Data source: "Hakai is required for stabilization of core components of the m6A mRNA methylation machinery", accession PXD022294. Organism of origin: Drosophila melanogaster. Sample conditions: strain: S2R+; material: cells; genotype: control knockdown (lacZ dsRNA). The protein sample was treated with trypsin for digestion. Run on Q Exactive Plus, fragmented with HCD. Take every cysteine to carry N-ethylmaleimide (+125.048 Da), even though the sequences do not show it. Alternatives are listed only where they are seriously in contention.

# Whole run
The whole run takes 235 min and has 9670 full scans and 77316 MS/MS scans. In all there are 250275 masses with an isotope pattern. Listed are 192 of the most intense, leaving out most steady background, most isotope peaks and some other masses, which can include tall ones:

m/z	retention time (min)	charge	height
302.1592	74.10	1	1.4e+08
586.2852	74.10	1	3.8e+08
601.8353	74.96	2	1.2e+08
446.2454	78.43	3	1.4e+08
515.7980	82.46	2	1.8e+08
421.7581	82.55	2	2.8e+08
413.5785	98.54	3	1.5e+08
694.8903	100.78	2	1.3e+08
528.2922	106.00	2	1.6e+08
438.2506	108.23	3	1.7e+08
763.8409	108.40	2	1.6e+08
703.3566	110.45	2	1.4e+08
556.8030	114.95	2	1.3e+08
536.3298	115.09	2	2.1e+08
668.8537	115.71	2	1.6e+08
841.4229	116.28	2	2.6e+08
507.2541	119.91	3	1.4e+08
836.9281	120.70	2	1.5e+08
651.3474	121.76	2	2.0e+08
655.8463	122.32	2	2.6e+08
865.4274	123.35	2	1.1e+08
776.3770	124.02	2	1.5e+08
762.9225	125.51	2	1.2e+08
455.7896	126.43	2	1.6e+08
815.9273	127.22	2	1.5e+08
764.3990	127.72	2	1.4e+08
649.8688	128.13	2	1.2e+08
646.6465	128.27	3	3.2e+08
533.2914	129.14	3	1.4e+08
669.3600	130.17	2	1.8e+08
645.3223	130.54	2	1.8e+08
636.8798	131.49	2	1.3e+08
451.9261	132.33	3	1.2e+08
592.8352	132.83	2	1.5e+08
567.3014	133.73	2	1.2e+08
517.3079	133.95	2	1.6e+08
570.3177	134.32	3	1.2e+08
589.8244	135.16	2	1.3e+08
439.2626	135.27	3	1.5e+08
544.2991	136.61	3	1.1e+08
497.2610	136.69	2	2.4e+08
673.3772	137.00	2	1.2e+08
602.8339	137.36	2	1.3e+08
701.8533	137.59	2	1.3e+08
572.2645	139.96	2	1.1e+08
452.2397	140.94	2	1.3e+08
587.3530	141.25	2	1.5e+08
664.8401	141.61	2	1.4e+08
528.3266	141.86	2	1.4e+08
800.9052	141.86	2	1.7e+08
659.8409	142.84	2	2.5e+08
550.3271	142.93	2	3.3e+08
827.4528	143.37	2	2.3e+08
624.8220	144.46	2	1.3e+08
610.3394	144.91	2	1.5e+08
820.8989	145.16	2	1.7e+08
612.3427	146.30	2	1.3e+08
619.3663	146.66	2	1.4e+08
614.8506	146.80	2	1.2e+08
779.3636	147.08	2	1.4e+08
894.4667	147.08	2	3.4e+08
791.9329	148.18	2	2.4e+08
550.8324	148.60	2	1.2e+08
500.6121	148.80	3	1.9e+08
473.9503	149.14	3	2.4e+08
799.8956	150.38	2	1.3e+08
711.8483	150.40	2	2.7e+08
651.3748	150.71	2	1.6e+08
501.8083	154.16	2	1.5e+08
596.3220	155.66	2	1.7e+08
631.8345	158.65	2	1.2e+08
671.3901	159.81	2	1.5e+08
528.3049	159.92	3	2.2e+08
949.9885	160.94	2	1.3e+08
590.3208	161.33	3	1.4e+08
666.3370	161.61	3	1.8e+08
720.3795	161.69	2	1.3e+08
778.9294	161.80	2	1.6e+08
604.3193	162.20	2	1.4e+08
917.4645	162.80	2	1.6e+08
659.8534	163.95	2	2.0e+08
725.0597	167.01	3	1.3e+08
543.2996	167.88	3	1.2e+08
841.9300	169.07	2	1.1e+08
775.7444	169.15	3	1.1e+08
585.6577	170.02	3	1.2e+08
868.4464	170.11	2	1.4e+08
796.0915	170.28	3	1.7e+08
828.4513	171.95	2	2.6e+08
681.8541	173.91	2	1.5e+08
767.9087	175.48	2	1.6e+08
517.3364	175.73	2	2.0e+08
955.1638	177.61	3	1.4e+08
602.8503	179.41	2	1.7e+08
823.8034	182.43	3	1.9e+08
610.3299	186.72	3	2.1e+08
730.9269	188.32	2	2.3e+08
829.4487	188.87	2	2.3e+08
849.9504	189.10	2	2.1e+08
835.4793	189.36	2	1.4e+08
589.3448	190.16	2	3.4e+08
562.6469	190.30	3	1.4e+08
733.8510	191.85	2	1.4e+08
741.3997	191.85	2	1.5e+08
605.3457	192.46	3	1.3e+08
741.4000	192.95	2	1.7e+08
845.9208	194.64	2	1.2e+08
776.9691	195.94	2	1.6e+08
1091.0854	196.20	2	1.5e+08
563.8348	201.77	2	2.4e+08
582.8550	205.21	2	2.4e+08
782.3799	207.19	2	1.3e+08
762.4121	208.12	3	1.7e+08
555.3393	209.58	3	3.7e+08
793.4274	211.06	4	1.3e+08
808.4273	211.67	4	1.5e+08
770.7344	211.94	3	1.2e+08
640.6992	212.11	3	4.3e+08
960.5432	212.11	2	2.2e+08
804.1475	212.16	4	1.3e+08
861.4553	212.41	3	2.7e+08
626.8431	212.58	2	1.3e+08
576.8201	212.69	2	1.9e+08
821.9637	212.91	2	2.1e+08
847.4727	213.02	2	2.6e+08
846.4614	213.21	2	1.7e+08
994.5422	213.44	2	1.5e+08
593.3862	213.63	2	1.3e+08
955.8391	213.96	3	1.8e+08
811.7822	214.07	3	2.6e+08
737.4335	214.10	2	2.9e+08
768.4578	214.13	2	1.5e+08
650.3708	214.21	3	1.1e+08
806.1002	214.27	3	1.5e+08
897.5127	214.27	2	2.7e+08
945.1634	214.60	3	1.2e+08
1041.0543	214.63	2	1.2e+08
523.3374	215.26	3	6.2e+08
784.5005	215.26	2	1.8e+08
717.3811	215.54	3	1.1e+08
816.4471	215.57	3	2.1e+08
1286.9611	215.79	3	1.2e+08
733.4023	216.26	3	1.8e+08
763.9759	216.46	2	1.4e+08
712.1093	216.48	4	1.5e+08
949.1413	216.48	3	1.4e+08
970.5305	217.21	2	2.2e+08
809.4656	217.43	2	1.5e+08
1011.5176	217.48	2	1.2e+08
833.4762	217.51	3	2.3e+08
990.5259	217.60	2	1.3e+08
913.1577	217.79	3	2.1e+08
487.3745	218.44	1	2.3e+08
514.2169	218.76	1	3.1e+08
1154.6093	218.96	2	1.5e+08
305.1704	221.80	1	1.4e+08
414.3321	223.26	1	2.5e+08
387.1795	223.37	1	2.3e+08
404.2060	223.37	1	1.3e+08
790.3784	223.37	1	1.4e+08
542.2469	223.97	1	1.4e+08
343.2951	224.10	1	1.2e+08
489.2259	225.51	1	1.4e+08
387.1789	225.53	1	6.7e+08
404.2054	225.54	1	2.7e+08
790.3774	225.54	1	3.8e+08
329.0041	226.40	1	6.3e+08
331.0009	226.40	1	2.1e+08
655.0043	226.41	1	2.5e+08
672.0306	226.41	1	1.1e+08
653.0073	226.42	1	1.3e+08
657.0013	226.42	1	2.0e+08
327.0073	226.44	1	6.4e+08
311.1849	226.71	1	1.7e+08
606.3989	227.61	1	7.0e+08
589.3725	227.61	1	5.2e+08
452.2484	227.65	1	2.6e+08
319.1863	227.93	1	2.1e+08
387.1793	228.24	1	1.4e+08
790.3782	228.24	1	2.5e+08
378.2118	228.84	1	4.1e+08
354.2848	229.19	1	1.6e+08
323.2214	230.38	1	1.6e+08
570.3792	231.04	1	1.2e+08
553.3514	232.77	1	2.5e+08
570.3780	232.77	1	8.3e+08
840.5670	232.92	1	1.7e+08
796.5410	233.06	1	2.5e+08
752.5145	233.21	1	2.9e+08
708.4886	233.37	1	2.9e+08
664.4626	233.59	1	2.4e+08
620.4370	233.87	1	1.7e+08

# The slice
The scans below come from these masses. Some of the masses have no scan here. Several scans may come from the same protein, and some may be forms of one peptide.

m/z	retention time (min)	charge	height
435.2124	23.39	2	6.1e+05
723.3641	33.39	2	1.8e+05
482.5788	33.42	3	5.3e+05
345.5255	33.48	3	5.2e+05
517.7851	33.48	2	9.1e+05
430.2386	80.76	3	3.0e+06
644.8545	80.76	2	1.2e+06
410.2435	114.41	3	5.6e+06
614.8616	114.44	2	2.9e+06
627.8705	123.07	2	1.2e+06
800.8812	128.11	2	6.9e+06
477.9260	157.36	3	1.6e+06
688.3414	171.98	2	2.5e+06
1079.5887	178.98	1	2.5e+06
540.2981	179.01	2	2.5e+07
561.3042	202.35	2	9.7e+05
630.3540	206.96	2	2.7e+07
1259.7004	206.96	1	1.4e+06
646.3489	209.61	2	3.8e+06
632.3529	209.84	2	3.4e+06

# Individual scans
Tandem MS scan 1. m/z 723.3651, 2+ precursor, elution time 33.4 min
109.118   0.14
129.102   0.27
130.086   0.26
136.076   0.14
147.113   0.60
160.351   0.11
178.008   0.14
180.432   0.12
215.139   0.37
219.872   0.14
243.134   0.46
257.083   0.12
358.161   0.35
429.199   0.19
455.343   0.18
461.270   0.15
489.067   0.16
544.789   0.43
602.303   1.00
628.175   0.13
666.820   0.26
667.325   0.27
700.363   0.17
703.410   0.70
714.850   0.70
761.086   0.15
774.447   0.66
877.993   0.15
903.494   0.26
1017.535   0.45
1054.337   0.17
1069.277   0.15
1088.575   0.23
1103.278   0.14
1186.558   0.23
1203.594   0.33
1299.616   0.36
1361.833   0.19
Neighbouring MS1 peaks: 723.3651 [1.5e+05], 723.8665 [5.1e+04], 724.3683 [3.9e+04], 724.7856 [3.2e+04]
Peak identities: y1 147.113; y4 461.270; y7 703.410; y8 774.447; y9 903.494; y10 1017.535; y11 1088.575; y11(2+) 544.789; y12 1203.594; y12(2+) 602.303; y13(2+) 666.820; b2 243.134; b3 358.161; b4 429.199; b13 1299.616; y1-H2O 129.102; y1-NH3 130.086; a2 215.139; parent-NH3(2+) 714.850; y13(2+) M+1 667.325
Best hit: LEDANEAGGKNSIK
Confidence in the match: firm, 99%

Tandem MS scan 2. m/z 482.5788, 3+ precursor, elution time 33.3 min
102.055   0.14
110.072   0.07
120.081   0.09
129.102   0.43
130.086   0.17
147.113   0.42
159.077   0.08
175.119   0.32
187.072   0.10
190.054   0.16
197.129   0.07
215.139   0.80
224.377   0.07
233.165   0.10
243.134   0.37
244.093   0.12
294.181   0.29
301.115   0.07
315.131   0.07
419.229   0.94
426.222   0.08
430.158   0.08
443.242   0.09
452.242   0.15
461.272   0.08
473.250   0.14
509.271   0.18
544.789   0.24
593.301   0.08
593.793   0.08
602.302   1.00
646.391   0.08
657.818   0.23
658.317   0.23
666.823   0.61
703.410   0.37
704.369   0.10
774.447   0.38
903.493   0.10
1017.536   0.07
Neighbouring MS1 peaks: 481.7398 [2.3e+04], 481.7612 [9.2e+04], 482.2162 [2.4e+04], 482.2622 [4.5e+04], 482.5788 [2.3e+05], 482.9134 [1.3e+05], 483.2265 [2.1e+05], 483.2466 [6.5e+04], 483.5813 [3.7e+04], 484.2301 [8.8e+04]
Same neutral mass as scan 1, in a different charge state and at about the same time. Shared peaks include scan 1's y4, y7, y8, y9, y10, y11(2+), y12(2+) and y13(2+).
Peak identities: y1 147.113; y4 461.272; y6 646.391; y7 703.410; y8 774.447; y9 903.493; y10 1017.536; y10(2+) 509.271; y11(2+) 544.789; y12(2+) 602.302; y13(2+) 666.823; b2 243.134; y1-H2O 129.102; y1-NH3 130.086; y9-H2O(2+) 443.242; y12-H2O(2+) 593.301; y12-NH3(2+) 593.793; y13-H2O(2+) 657.818; y13-NH3(2+) 658.317; a2 215.139; int DA-CO 159.077; int DA 187.072; int NE 244.093; int DAN 301.115; int ANE 315.131; int EDAN 430.158; Imm-E 102.055
Best hit: LEDANEAGGKNSIK
Confidence in the match: firm, 99%

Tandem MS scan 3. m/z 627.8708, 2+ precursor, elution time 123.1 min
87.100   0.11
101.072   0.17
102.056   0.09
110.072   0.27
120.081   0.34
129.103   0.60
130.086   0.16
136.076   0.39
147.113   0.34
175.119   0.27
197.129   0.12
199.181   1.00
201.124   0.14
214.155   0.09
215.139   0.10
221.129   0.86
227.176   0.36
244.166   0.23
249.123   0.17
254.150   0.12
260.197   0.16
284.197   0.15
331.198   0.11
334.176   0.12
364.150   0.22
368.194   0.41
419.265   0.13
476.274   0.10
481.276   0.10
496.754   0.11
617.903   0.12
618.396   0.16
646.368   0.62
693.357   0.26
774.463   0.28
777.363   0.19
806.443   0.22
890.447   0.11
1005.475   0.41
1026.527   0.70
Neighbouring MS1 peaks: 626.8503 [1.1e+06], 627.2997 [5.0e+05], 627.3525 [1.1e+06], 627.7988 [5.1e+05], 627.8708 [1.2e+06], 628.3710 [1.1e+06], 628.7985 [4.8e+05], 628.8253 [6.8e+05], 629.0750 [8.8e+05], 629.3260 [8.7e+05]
Peak identities: y1 175.119; y5 646.368; y6 774.463; b3 254.150; b4 368.194; b5 481.276; Imm-Q 101.072; Imm-F 120.081
Best hit: (+26.02)-GGINIKPFQVR
Confidence in the match: fair, 75%

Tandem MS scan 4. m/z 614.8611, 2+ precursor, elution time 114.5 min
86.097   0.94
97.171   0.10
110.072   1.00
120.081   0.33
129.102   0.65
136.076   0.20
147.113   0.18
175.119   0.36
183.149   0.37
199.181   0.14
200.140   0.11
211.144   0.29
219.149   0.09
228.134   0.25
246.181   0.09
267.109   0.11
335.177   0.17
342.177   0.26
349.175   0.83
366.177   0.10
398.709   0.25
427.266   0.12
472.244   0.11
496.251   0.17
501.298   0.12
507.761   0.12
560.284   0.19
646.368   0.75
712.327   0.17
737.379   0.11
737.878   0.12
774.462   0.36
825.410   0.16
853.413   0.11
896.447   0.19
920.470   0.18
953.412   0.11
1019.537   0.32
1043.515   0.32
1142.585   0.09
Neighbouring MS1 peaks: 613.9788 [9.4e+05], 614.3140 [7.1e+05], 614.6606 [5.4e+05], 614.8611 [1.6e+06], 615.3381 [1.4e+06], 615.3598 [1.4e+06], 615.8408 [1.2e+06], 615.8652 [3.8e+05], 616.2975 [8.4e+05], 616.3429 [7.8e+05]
Peak identities: y1 175.119; y5 646.368; y6 774.462; y8(2+) 501.298; b3 228.134; b4 342.177; a3 200.140; Imm-L/I 86.097; Imm-F 120.081
Best hit: GGINIKPFQVR
Confidence in the match: firm, 99%
Probably co-isolated: HEVPPHVFAITDSAYR, charge 3, m/z 613.64; its peaks: b2 267.109; b3 366.177; y4 496.251; b5 560.284; y6 712.327; y7 825.410; y8 896.447; y9 1043.515; y10 1142.585

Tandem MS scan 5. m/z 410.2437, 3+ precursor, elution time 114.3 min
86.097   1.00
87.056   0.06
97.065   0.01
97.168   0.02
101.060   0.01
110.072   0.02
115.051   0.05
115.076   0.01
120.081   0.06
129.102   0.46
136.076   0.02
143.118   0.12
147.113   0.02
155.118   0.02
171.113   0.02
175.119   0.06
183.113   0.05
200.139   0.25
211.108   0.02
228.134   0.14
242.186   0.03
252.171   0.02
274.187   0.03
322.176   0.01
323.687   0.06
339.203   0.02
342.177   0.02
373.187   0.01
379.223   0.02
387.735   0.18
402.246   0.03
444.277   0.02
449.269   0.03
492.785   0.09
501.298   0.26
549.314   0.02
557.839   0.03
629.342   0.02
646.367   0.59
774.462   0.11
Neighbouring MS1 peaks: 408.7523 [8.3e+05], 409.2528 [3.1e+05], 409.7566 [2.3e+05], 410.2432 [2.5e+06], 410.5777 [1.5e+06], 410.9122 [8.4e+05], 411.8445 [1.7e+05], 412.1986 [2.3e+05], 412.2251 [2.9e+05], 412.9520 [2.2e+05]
Same neutral mass as scan 4, at another charge and at about the same time. Shared peaks include scan 4's b3, b4, y1, y5, y6 and y8(2+).
Peak identities: y1 175.119; y2 274.187; y3 402.246; y4 549.314; y5 646.367; y5(2+) 323.687; y6 774.462; y6(2+) 387.735; y7(2+) 444.277; y8(2+) 501.298; y9(2+) 557.839; b2 115.051; b3 228.134; b4 342.177; y5-NH3 629.342; y6-NH3(2+) 379.223; y8-NH3(2+) 492.785; a2 87.056; a3 200.139; int GI-CO 143.118; int GI 171.113; int IK 242.186; int PFQ 373.187; Imm-L/I 86.097; Imm-F 120.081
Best hit: GGINIKPFQVR
Confidence in the match: firm, 99%

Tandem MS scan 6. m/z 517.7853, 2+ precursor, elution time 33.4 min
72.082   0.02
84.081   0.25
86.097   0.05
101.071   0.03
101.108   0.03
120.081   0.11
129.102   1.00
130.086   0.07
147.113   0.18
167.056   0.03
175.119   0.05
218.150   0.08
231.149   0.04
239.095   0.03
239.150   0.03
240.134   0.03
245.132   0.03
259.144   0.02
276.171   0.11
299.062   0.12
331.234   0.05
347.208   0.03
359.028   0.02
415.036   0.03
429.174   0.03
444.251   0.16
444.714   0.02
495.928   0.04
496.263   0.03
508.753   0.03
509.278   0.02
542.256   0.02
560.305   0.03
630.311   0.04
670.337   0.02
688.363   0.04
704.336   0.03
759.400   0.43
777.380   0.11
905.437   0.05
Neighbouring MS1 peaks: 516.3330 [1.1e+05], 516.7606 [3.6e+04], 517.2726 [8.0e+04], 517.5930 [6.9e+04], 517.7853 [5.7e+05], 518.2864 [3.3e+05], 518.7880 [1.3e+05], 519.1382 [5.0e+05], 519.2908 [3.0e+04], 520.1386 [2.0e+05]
Peak identities: y1 147.113; y2 218.150; y3 331.234; y5 560.305; y6 688.363; y7 759.400; y8(2+) 444.251; b2 276.171; b3 347.208; b6 704.336; y1-H2O 129.102; y1-NH3 130.086; b2-NH3 259.144; int AQND 429.174; Imm-K-NH3 84.081; Imm-L/I 86.097; Imm-Q 101.071; Imm-K 101.108; Imm-F 120.081
Best hit: FKAQNDIAK
Confidence in the match: firm, 99%

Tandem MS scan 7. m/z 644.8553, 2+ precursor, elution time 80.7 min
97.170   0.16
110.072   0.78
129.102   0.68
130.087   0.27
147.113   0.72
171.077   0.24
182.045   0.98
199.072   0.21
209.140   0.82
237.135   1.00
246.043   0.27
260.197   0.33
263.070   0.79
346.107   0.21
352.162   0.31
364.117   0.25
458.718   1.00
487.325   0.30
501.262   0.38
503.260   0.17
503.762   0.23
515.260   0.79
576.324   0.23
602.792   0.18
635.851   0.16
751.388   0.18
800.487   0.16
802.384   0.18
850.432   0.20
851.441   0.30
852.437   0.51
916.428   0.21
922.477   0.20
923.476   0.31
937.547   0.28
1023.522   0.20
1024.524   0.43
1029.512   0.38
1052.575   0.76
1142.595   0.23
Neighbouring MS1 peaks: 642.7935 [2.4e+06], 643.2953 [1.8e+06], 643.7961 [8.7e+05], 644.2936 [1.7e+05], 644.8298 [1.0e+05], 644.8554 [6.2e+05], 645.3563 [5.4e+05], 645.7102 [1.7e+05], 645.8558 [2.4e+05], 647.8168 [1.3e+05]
Peak identities: y1 147.113; y2 260.197; y4 487.325; y7 800.487; y8 937.547; y9 1052.575; y10(2+) 576.324; b2 237.135; b3 352.162; b7 802.384; b8 916.428; b8(2+) 458.718; b9 1029.512; b9(2+) 515.260; b10 1142.595; y1-H2O 129.102; y1-NH3 130.087; a2 209.140; parent-H2O(2+) 635.851; Imm-H 110.072
Best hit: HVDHVVDNLIK
Confidence in the match: firm, 99%

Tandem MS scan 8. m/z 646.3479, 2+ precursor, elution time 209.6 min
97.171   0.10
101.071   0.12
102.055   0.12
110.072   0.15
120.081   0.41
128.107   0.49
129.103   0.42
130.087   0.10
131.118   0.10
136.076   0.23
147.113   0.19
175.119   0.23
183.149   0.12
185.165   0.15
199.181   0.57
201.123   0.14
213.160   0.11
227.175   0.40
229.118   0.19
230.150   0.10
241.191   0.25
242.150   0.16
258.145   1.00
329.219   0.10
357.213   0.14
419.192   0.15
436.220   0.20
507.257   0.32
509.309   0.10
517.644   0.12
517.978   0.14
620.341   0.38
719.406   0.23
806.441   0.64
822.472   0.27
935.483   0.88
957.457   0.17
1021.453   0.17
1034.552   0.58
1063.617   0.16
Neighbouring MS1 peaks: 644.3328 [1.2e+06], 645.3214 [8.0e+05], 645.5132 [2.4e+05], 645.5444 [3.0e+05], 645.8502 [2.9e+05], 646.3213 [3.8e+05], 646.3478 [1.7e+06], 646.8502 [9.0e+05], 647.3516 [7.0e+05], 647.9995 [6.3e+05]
Peak identities: y1 147.113; y3 436.220; y4 507.257; y5 620.341; y6 719.406; y7 806.441; y8 935.483; y9 1034.552; b3 258.145; b4 357.213; y1-H2O 129.103; y1-NH3 130.087; y2-NH3 201.123; y3-NH3 419.192; a3 230.150; a4 329.219; int IV-CO 185.165; int IV 213.160; int VE 229.118; Imm-E 102.055
Best hit: SGIVESVLAW(+31.99)AK
Confidence in the match: good, 90%

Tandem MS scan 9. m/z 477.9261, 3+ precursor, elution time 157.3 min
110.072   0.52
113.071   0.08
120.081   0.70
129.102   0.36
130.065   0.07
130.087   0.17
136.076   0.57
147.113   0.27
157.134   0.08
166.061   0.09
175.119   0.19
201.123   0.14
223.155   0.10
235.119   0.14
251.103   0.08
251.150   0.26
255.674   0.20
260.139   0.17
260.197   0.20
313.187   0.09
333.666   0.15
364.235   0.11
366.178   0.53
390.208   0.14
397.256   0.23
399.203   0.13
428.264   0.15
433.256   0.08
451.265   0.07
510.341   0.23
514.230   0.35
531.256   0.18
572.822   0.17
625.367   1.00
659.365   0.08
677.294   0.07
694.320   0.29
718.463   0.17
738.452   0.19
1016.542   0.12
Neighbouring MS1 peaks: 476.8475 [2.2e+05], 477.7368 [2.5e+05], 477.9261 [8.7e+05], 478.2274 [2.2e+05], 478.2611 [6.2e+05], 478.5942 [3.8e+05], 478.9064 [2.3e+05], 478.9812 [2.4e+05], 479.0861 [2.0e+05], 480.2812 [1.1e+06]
Peak identities: y1 147.113; y2 260.197; y3 397.256; y4 510.341; y4(2+) 255.674; y5 625.367; y5(2+) 313.187; y6 738.452; y7(2+) 451.265; y8 1016.542; y9(2+) 572.822; b4 531.256; b5 694.320; y1-H2O 129.102; y1-NH3 130.087; b3-NH3 399.203; b4-NH3 514.230; b5-NH3 677.294; a1 113.071; a2 260.139; int LH-CO 223.155; int LH 251.150; int LHI 364.235; int DLH 366.178; Imm-H 110.072; Imm-F 120.081; Imm-Y 136.076
Best hit: (+26.02)-NFKDYIDLHIK
Confidence in the match: fair, 75%

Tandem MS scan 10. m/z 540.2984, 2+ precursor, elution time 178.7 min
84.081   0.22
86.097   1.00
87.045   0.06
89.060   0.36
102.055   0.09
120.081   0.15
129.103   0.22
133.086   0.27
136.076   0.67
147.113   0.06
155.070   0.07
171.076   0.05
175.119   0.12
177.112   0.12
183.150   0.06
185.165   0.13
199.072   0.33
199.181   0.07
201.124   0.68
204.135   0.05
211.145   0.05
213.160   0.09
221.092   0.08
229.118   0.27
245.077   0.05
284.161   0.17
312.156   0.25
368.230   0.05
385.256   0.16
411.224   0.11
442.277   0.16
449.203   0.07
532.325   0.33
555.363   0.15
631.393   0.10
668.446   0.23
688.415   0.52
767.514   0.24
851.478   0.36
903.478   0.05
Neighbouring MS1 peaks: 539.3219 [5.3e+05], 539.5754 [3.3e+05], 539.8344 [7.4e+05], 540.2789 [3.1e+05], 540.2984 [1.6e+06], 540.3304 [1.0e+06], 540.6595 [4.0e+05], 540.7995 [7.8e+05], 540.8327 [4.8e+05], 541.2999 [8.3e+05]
Peak identities: y1 175.119; y3 385.256; y4 532.325; y5 631.393; y6 688.415; y7 851.478; b2 229.118; b4 449.203; y3-NH3 368.230; a2 201.124; int PL-CO 183.150; int PL 211.145; int YG 221.092; Imm-L/I 86.097; Imm-F 120.081; Imm-Y 136.076
Best hit: DLYGVFPLR
Confidence in the match: firm, 99%

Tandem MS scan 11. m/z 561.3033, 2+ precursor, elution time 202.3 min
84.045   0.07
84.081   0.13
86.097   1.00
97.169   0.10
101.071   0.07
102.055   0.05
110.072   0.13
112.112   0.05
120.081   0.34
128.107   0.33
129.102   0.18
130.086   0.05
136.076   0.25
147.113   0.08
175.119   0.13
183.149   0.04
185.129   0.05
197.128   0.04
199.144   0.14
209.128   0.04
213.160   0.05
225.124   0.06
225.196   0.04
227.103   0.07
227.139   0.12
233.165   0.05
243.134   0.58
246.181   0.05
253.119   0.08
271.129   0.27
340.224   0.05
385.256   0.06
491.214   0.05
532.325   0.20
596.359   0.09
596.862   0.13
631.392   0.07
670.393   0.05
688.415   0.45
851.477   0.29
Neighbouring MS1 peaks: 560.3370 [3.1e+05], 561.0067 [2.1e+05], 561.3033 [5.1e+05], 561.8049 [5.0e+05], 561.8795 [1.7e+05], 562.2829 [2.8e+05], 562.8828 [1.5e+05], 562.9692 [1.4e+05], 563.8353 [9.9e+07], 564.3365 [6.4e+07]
Compared with scan 10, the neutral mass is about 42.01 Da heavier. The peaks in common include scan 10's y1, y3, y4, y5, y6 and y7. Shifted by that mass: that scan's b2 to 271.129, b4 to 491.214.
Peak identities: y1 175.119; y3 385.256; y4 532.325; y5 631.392; y6 688.415; y7 851.477; b2 271.129; b4 491.214; b2-H2O 253.119; a2 243.134; Imm-L/I 86.097; Imm-F 120.081; Imm-Y 136.076
Best hit: (+42.01)-DLYGVFPLR
Confidence in the match: fair, 80%

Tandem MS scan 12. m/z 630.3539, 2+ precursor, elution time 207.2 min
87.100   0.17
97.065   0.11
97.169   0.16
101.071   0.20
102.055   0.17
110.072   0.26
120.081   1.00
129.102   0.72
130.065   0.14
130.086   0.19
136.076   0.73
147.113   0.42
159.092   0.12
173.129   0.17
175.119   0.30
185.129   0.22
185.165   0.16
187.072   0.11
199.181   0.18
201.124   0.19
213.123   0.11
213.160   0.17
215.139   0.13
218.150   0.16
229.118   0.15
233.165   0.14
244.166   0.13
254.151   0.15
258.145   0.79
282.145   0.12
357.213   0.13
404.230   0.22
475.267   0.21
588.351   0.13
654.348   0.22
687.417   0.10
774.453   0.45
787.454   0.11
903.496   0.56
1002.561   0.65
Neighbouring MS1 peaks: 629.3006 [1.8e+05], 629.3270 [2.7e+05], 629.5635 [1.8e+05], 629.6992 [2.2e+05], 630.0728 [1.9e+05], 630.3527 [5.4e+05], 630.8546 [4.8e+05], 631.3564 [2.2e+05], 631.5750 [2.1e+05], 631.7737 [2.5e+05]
Relative to scan 8, the neutral mass is about 31.99 Da lighter. The peaks in common include scan 8's b3, b4 and y1. Shifted by that mass: scan 8's y3 to 404.230, y4 to 475.267, y5 to 588.351, y6 to 687.417, y7 to 774.453.
Peak identities: y1 147.113; y2 218.150; y3 404.230; y4 475.267; y5 588.351; y6 687.417; y7 774.453; y8 903.496; y9 1002.561; b3 258.145; b4 357.213; y1-H2O 129.102; y1-NH3 130.086; y2-NH3 201.124; b7-H2O 654.348; int LA 185.129; int IV-CO 185.165; int IV 213.160; int VE 229.118; Imm-E 102.055; Imm-W 159.092
Best hit: SGIVESVLAWAK
Confidence in the match: firm, 99%

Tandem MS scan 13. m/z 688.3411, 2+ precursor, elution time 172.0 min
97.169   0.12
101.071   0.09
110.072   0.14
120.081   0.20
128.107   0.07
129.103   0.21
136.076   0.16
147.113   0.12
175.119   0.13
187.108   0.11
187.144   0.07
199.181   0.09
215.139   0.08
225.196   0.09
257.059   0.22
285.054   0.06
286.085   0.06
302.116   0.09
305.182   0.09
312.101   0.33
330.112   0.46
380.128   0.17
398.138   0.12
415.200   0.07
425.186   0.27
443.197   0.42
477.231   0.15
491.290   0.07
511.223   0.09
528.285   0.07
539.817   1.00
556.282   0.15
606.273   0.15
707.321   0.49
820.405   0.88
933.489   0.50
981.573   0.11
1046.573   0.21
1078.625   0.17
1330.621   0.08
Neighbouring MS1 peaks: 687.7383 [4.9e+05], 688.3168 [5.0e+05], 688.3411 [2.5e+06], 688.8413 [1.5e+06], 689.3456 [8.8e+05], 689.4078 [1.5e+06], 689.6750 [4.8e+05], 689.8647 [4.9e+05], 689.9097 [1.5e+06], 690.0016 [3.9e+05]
Peak identities: y1 147.113; y3 305.182; y5 477.231; y6 606.273; y7 707.321; y8 820.405; y9 933.489; y10 1046.573; b2 330.112; b3 443.197; b4 556.282; y1-H2O 129.103; b2-H2O 312.101; b3-H2O 425.186; a2 302.116; a3 415.200; a4 528.285; int TL-CO 187.144; int TL 215.139
Best hit: CTLILTEGDSAK
Confidence in the match: firm, 99%

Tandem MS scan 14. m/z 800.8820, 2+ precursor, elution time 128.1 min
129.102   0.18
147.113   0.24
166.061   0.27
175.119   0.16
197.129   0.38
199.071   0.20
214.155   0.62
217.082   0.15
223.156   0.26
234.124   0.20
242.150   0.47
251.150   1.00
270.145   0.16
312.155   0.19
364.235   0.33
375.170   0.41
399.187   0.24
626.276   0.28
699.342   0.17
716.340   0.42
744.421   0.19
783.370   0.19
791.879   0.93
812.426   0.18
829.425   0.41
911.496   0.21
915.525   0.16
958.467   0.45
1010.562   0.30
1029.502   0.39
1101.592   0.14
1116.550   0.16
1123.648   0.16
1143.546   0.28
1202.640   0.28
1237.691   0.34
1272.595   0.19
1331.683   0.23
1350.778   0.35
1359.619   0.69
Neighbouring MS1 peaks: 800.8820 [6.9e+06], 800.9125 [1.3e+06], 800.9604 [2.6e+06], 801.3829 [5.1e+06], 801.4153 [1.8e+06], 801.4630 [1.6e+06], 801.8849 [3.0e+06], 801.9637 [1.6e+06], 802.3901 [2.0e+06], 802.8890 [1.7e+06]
Peak identities: y1 147.113; y2 375.170; y5 716.340; y6 829.425; y7 958.467; y8 1029.502; y9 1143.546; y10 1272.595; y11 1359.619; b2 242.150; y1-H2O 129.102; b3-NH3 312.155; b6-NH3 626.276; a2 214.155; parent-H2O(2+) 791.879; int SE-H2O 199.071; int SE 217.082
Best hit: QLSENAEINNLCK
Confidence in the match: firm, 99%

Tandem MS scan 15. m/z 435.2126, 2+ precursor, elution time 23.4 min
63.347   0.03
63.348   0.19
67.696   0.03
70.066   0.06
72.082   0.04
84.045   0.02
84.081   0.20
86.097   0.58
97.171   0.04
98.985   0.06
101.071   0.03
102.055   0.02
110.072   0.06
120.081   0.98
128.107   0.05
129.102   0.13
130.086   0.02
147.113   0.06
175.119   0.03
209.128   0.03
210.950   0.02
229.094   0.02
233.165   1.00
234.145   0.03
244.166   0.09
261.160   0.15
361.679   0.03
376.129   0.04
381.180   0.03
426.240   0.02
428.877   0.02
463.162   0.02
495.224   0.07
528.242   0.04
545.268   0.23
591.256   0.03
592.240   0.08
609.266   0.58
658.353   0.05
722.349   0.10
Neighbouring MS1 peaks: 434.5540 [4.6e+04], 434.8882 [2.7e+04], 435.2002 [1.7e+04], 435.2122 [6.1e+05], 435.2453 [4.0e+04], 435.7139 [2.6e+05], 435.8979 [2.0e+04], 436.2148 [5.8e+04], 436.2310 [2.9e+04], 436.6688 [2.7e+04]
Peak identities: y1 147.113; y2 234.145; y3 381.180; y4 495.224; y5 609.266; y6 722.349; y6(2+) 361.679; b2 261.160; y1-H2O 129.102; y1-NH3 130.086; y5-CH4SO 545.268; y5-H2O 591.256; y5-NH3 592.240; y6-CH4SO 658.353; a2 233.165; int NN 229.094; int NNM(+15.99) 376.129; int NNM(+15.99)S 463.162; Imm-K-NH3 84.081; Imm-L/I 86.097; Imm-F 120.081
Best hit: FINNM(+15.99)SK
Confidence in the match: firm, 99%

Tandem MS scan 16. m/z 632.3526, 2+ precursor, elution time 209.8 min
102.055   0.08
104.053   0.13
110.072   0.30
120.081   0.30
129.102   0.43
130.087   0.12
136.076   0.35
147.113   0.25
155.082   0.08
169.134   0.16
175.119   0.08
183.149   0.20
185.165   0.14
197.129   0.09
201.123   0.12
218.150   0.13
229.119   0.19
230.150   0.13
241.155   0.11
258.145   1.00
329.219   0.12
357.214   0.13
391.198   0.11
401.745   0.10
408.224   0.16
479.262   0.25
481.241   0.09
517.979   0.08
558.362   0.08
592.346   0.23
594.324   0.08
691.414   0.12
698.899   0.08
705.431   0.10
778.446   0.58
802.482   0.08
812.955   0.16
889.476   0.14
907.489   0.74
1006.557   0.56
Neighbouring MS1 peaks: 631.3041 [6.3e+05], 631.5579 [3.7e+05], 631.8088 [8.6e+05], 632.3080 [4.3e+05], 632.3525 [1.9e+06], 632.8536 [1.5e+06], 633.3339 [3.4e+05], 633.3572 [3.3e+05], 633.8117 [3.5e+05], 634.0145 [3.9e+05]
Against scan 12, this peptide measures about 4.00 Da heavier. Recurring here: scan 12's b3, b4, y1 and y2. Moved by the same mass: that scan's y3 to 408.224, y4 to 479.262, y5 to 592.346, y6 to 691.414, y7 to 778.446.
Peak identities: y1 147.113; y2 218.150; y3 408.224; y4 479.262; y5 592.346; y6 691.414; y7 778.446; y8 907.489; y9 1006.557; b3 258.145; b4 357.214; y1-H2O 129.102; y1-NH3 130.087; y2-NH3 201.123; y3-NH3 391.198; y8-H2O 889.476; a3 230.150; a4 329.219; int VE 229.119; Imm-E 102.055
Best hit: SGIVESVLAW(+3.99)AK
Confidence in the match: good, 90%

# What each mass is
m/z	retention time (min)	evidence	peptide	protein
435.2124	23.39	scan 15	FINNM(+15.99)SK	Top2
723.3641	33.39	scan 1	LEDANEAGGKNSIK	Top2
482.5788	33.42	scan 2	LEDANEAGGKNSIK	Top2
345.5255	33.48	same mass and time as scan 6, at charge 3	FKAQNDIAK	Top2
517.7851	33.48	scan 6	FKAQNDIAK	Top2
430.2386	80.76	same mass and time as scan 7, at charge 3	HVDHVVDNLIK	Top2
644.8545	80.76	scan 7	HVDHVVDNLIK	Top2
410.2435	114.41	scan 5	GGINIKPFQVR	Top2
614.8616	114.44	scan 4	GGINIKPFQVR	Top2
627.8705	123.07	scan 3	(+26.02)-GGINIKPFQVR (uncertain)	Top2, if the peptide is right
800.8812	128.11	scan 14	QLSENAEINNLCK	Top2
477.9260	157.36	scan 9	(+26.02)-NFKDYIDLHIK (uncertain)	Top2, if the peptide is right
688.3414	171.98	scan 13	CTLILTEGDSAK	Top2
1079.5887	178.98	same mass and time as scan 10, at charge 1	DLYGVFPLR	Top2
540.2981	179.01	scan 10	DLYGVFPLR	Top2
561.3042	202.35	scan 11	(+42.01)-DLYGVFPLR (uncertain)	Top2, if the peptide is right
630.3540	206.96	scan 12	SGIVESVLAWAK	Top2
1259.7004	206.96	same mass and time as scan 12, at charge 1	SGIVESVLAWAK	Top2
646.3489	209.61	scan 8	SGIVESVLAW(+31.99)AK	Top2
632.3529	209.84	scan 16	SGIVESVLAW(+3.99)AK	Top2

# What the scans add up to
- Scans 1, 2, 4, 5, 6, 7, 8, 10, 12, 13, 14, 15 and 16: 9 peptides of DNA topoisomerase 2 (Top2, P15348). These scans cover residues 306-316, 328-338, 379-406, 421-446, 459-467 and 480-492 of its 1447 residues. Scans 3, 9 and 11 may belong here too.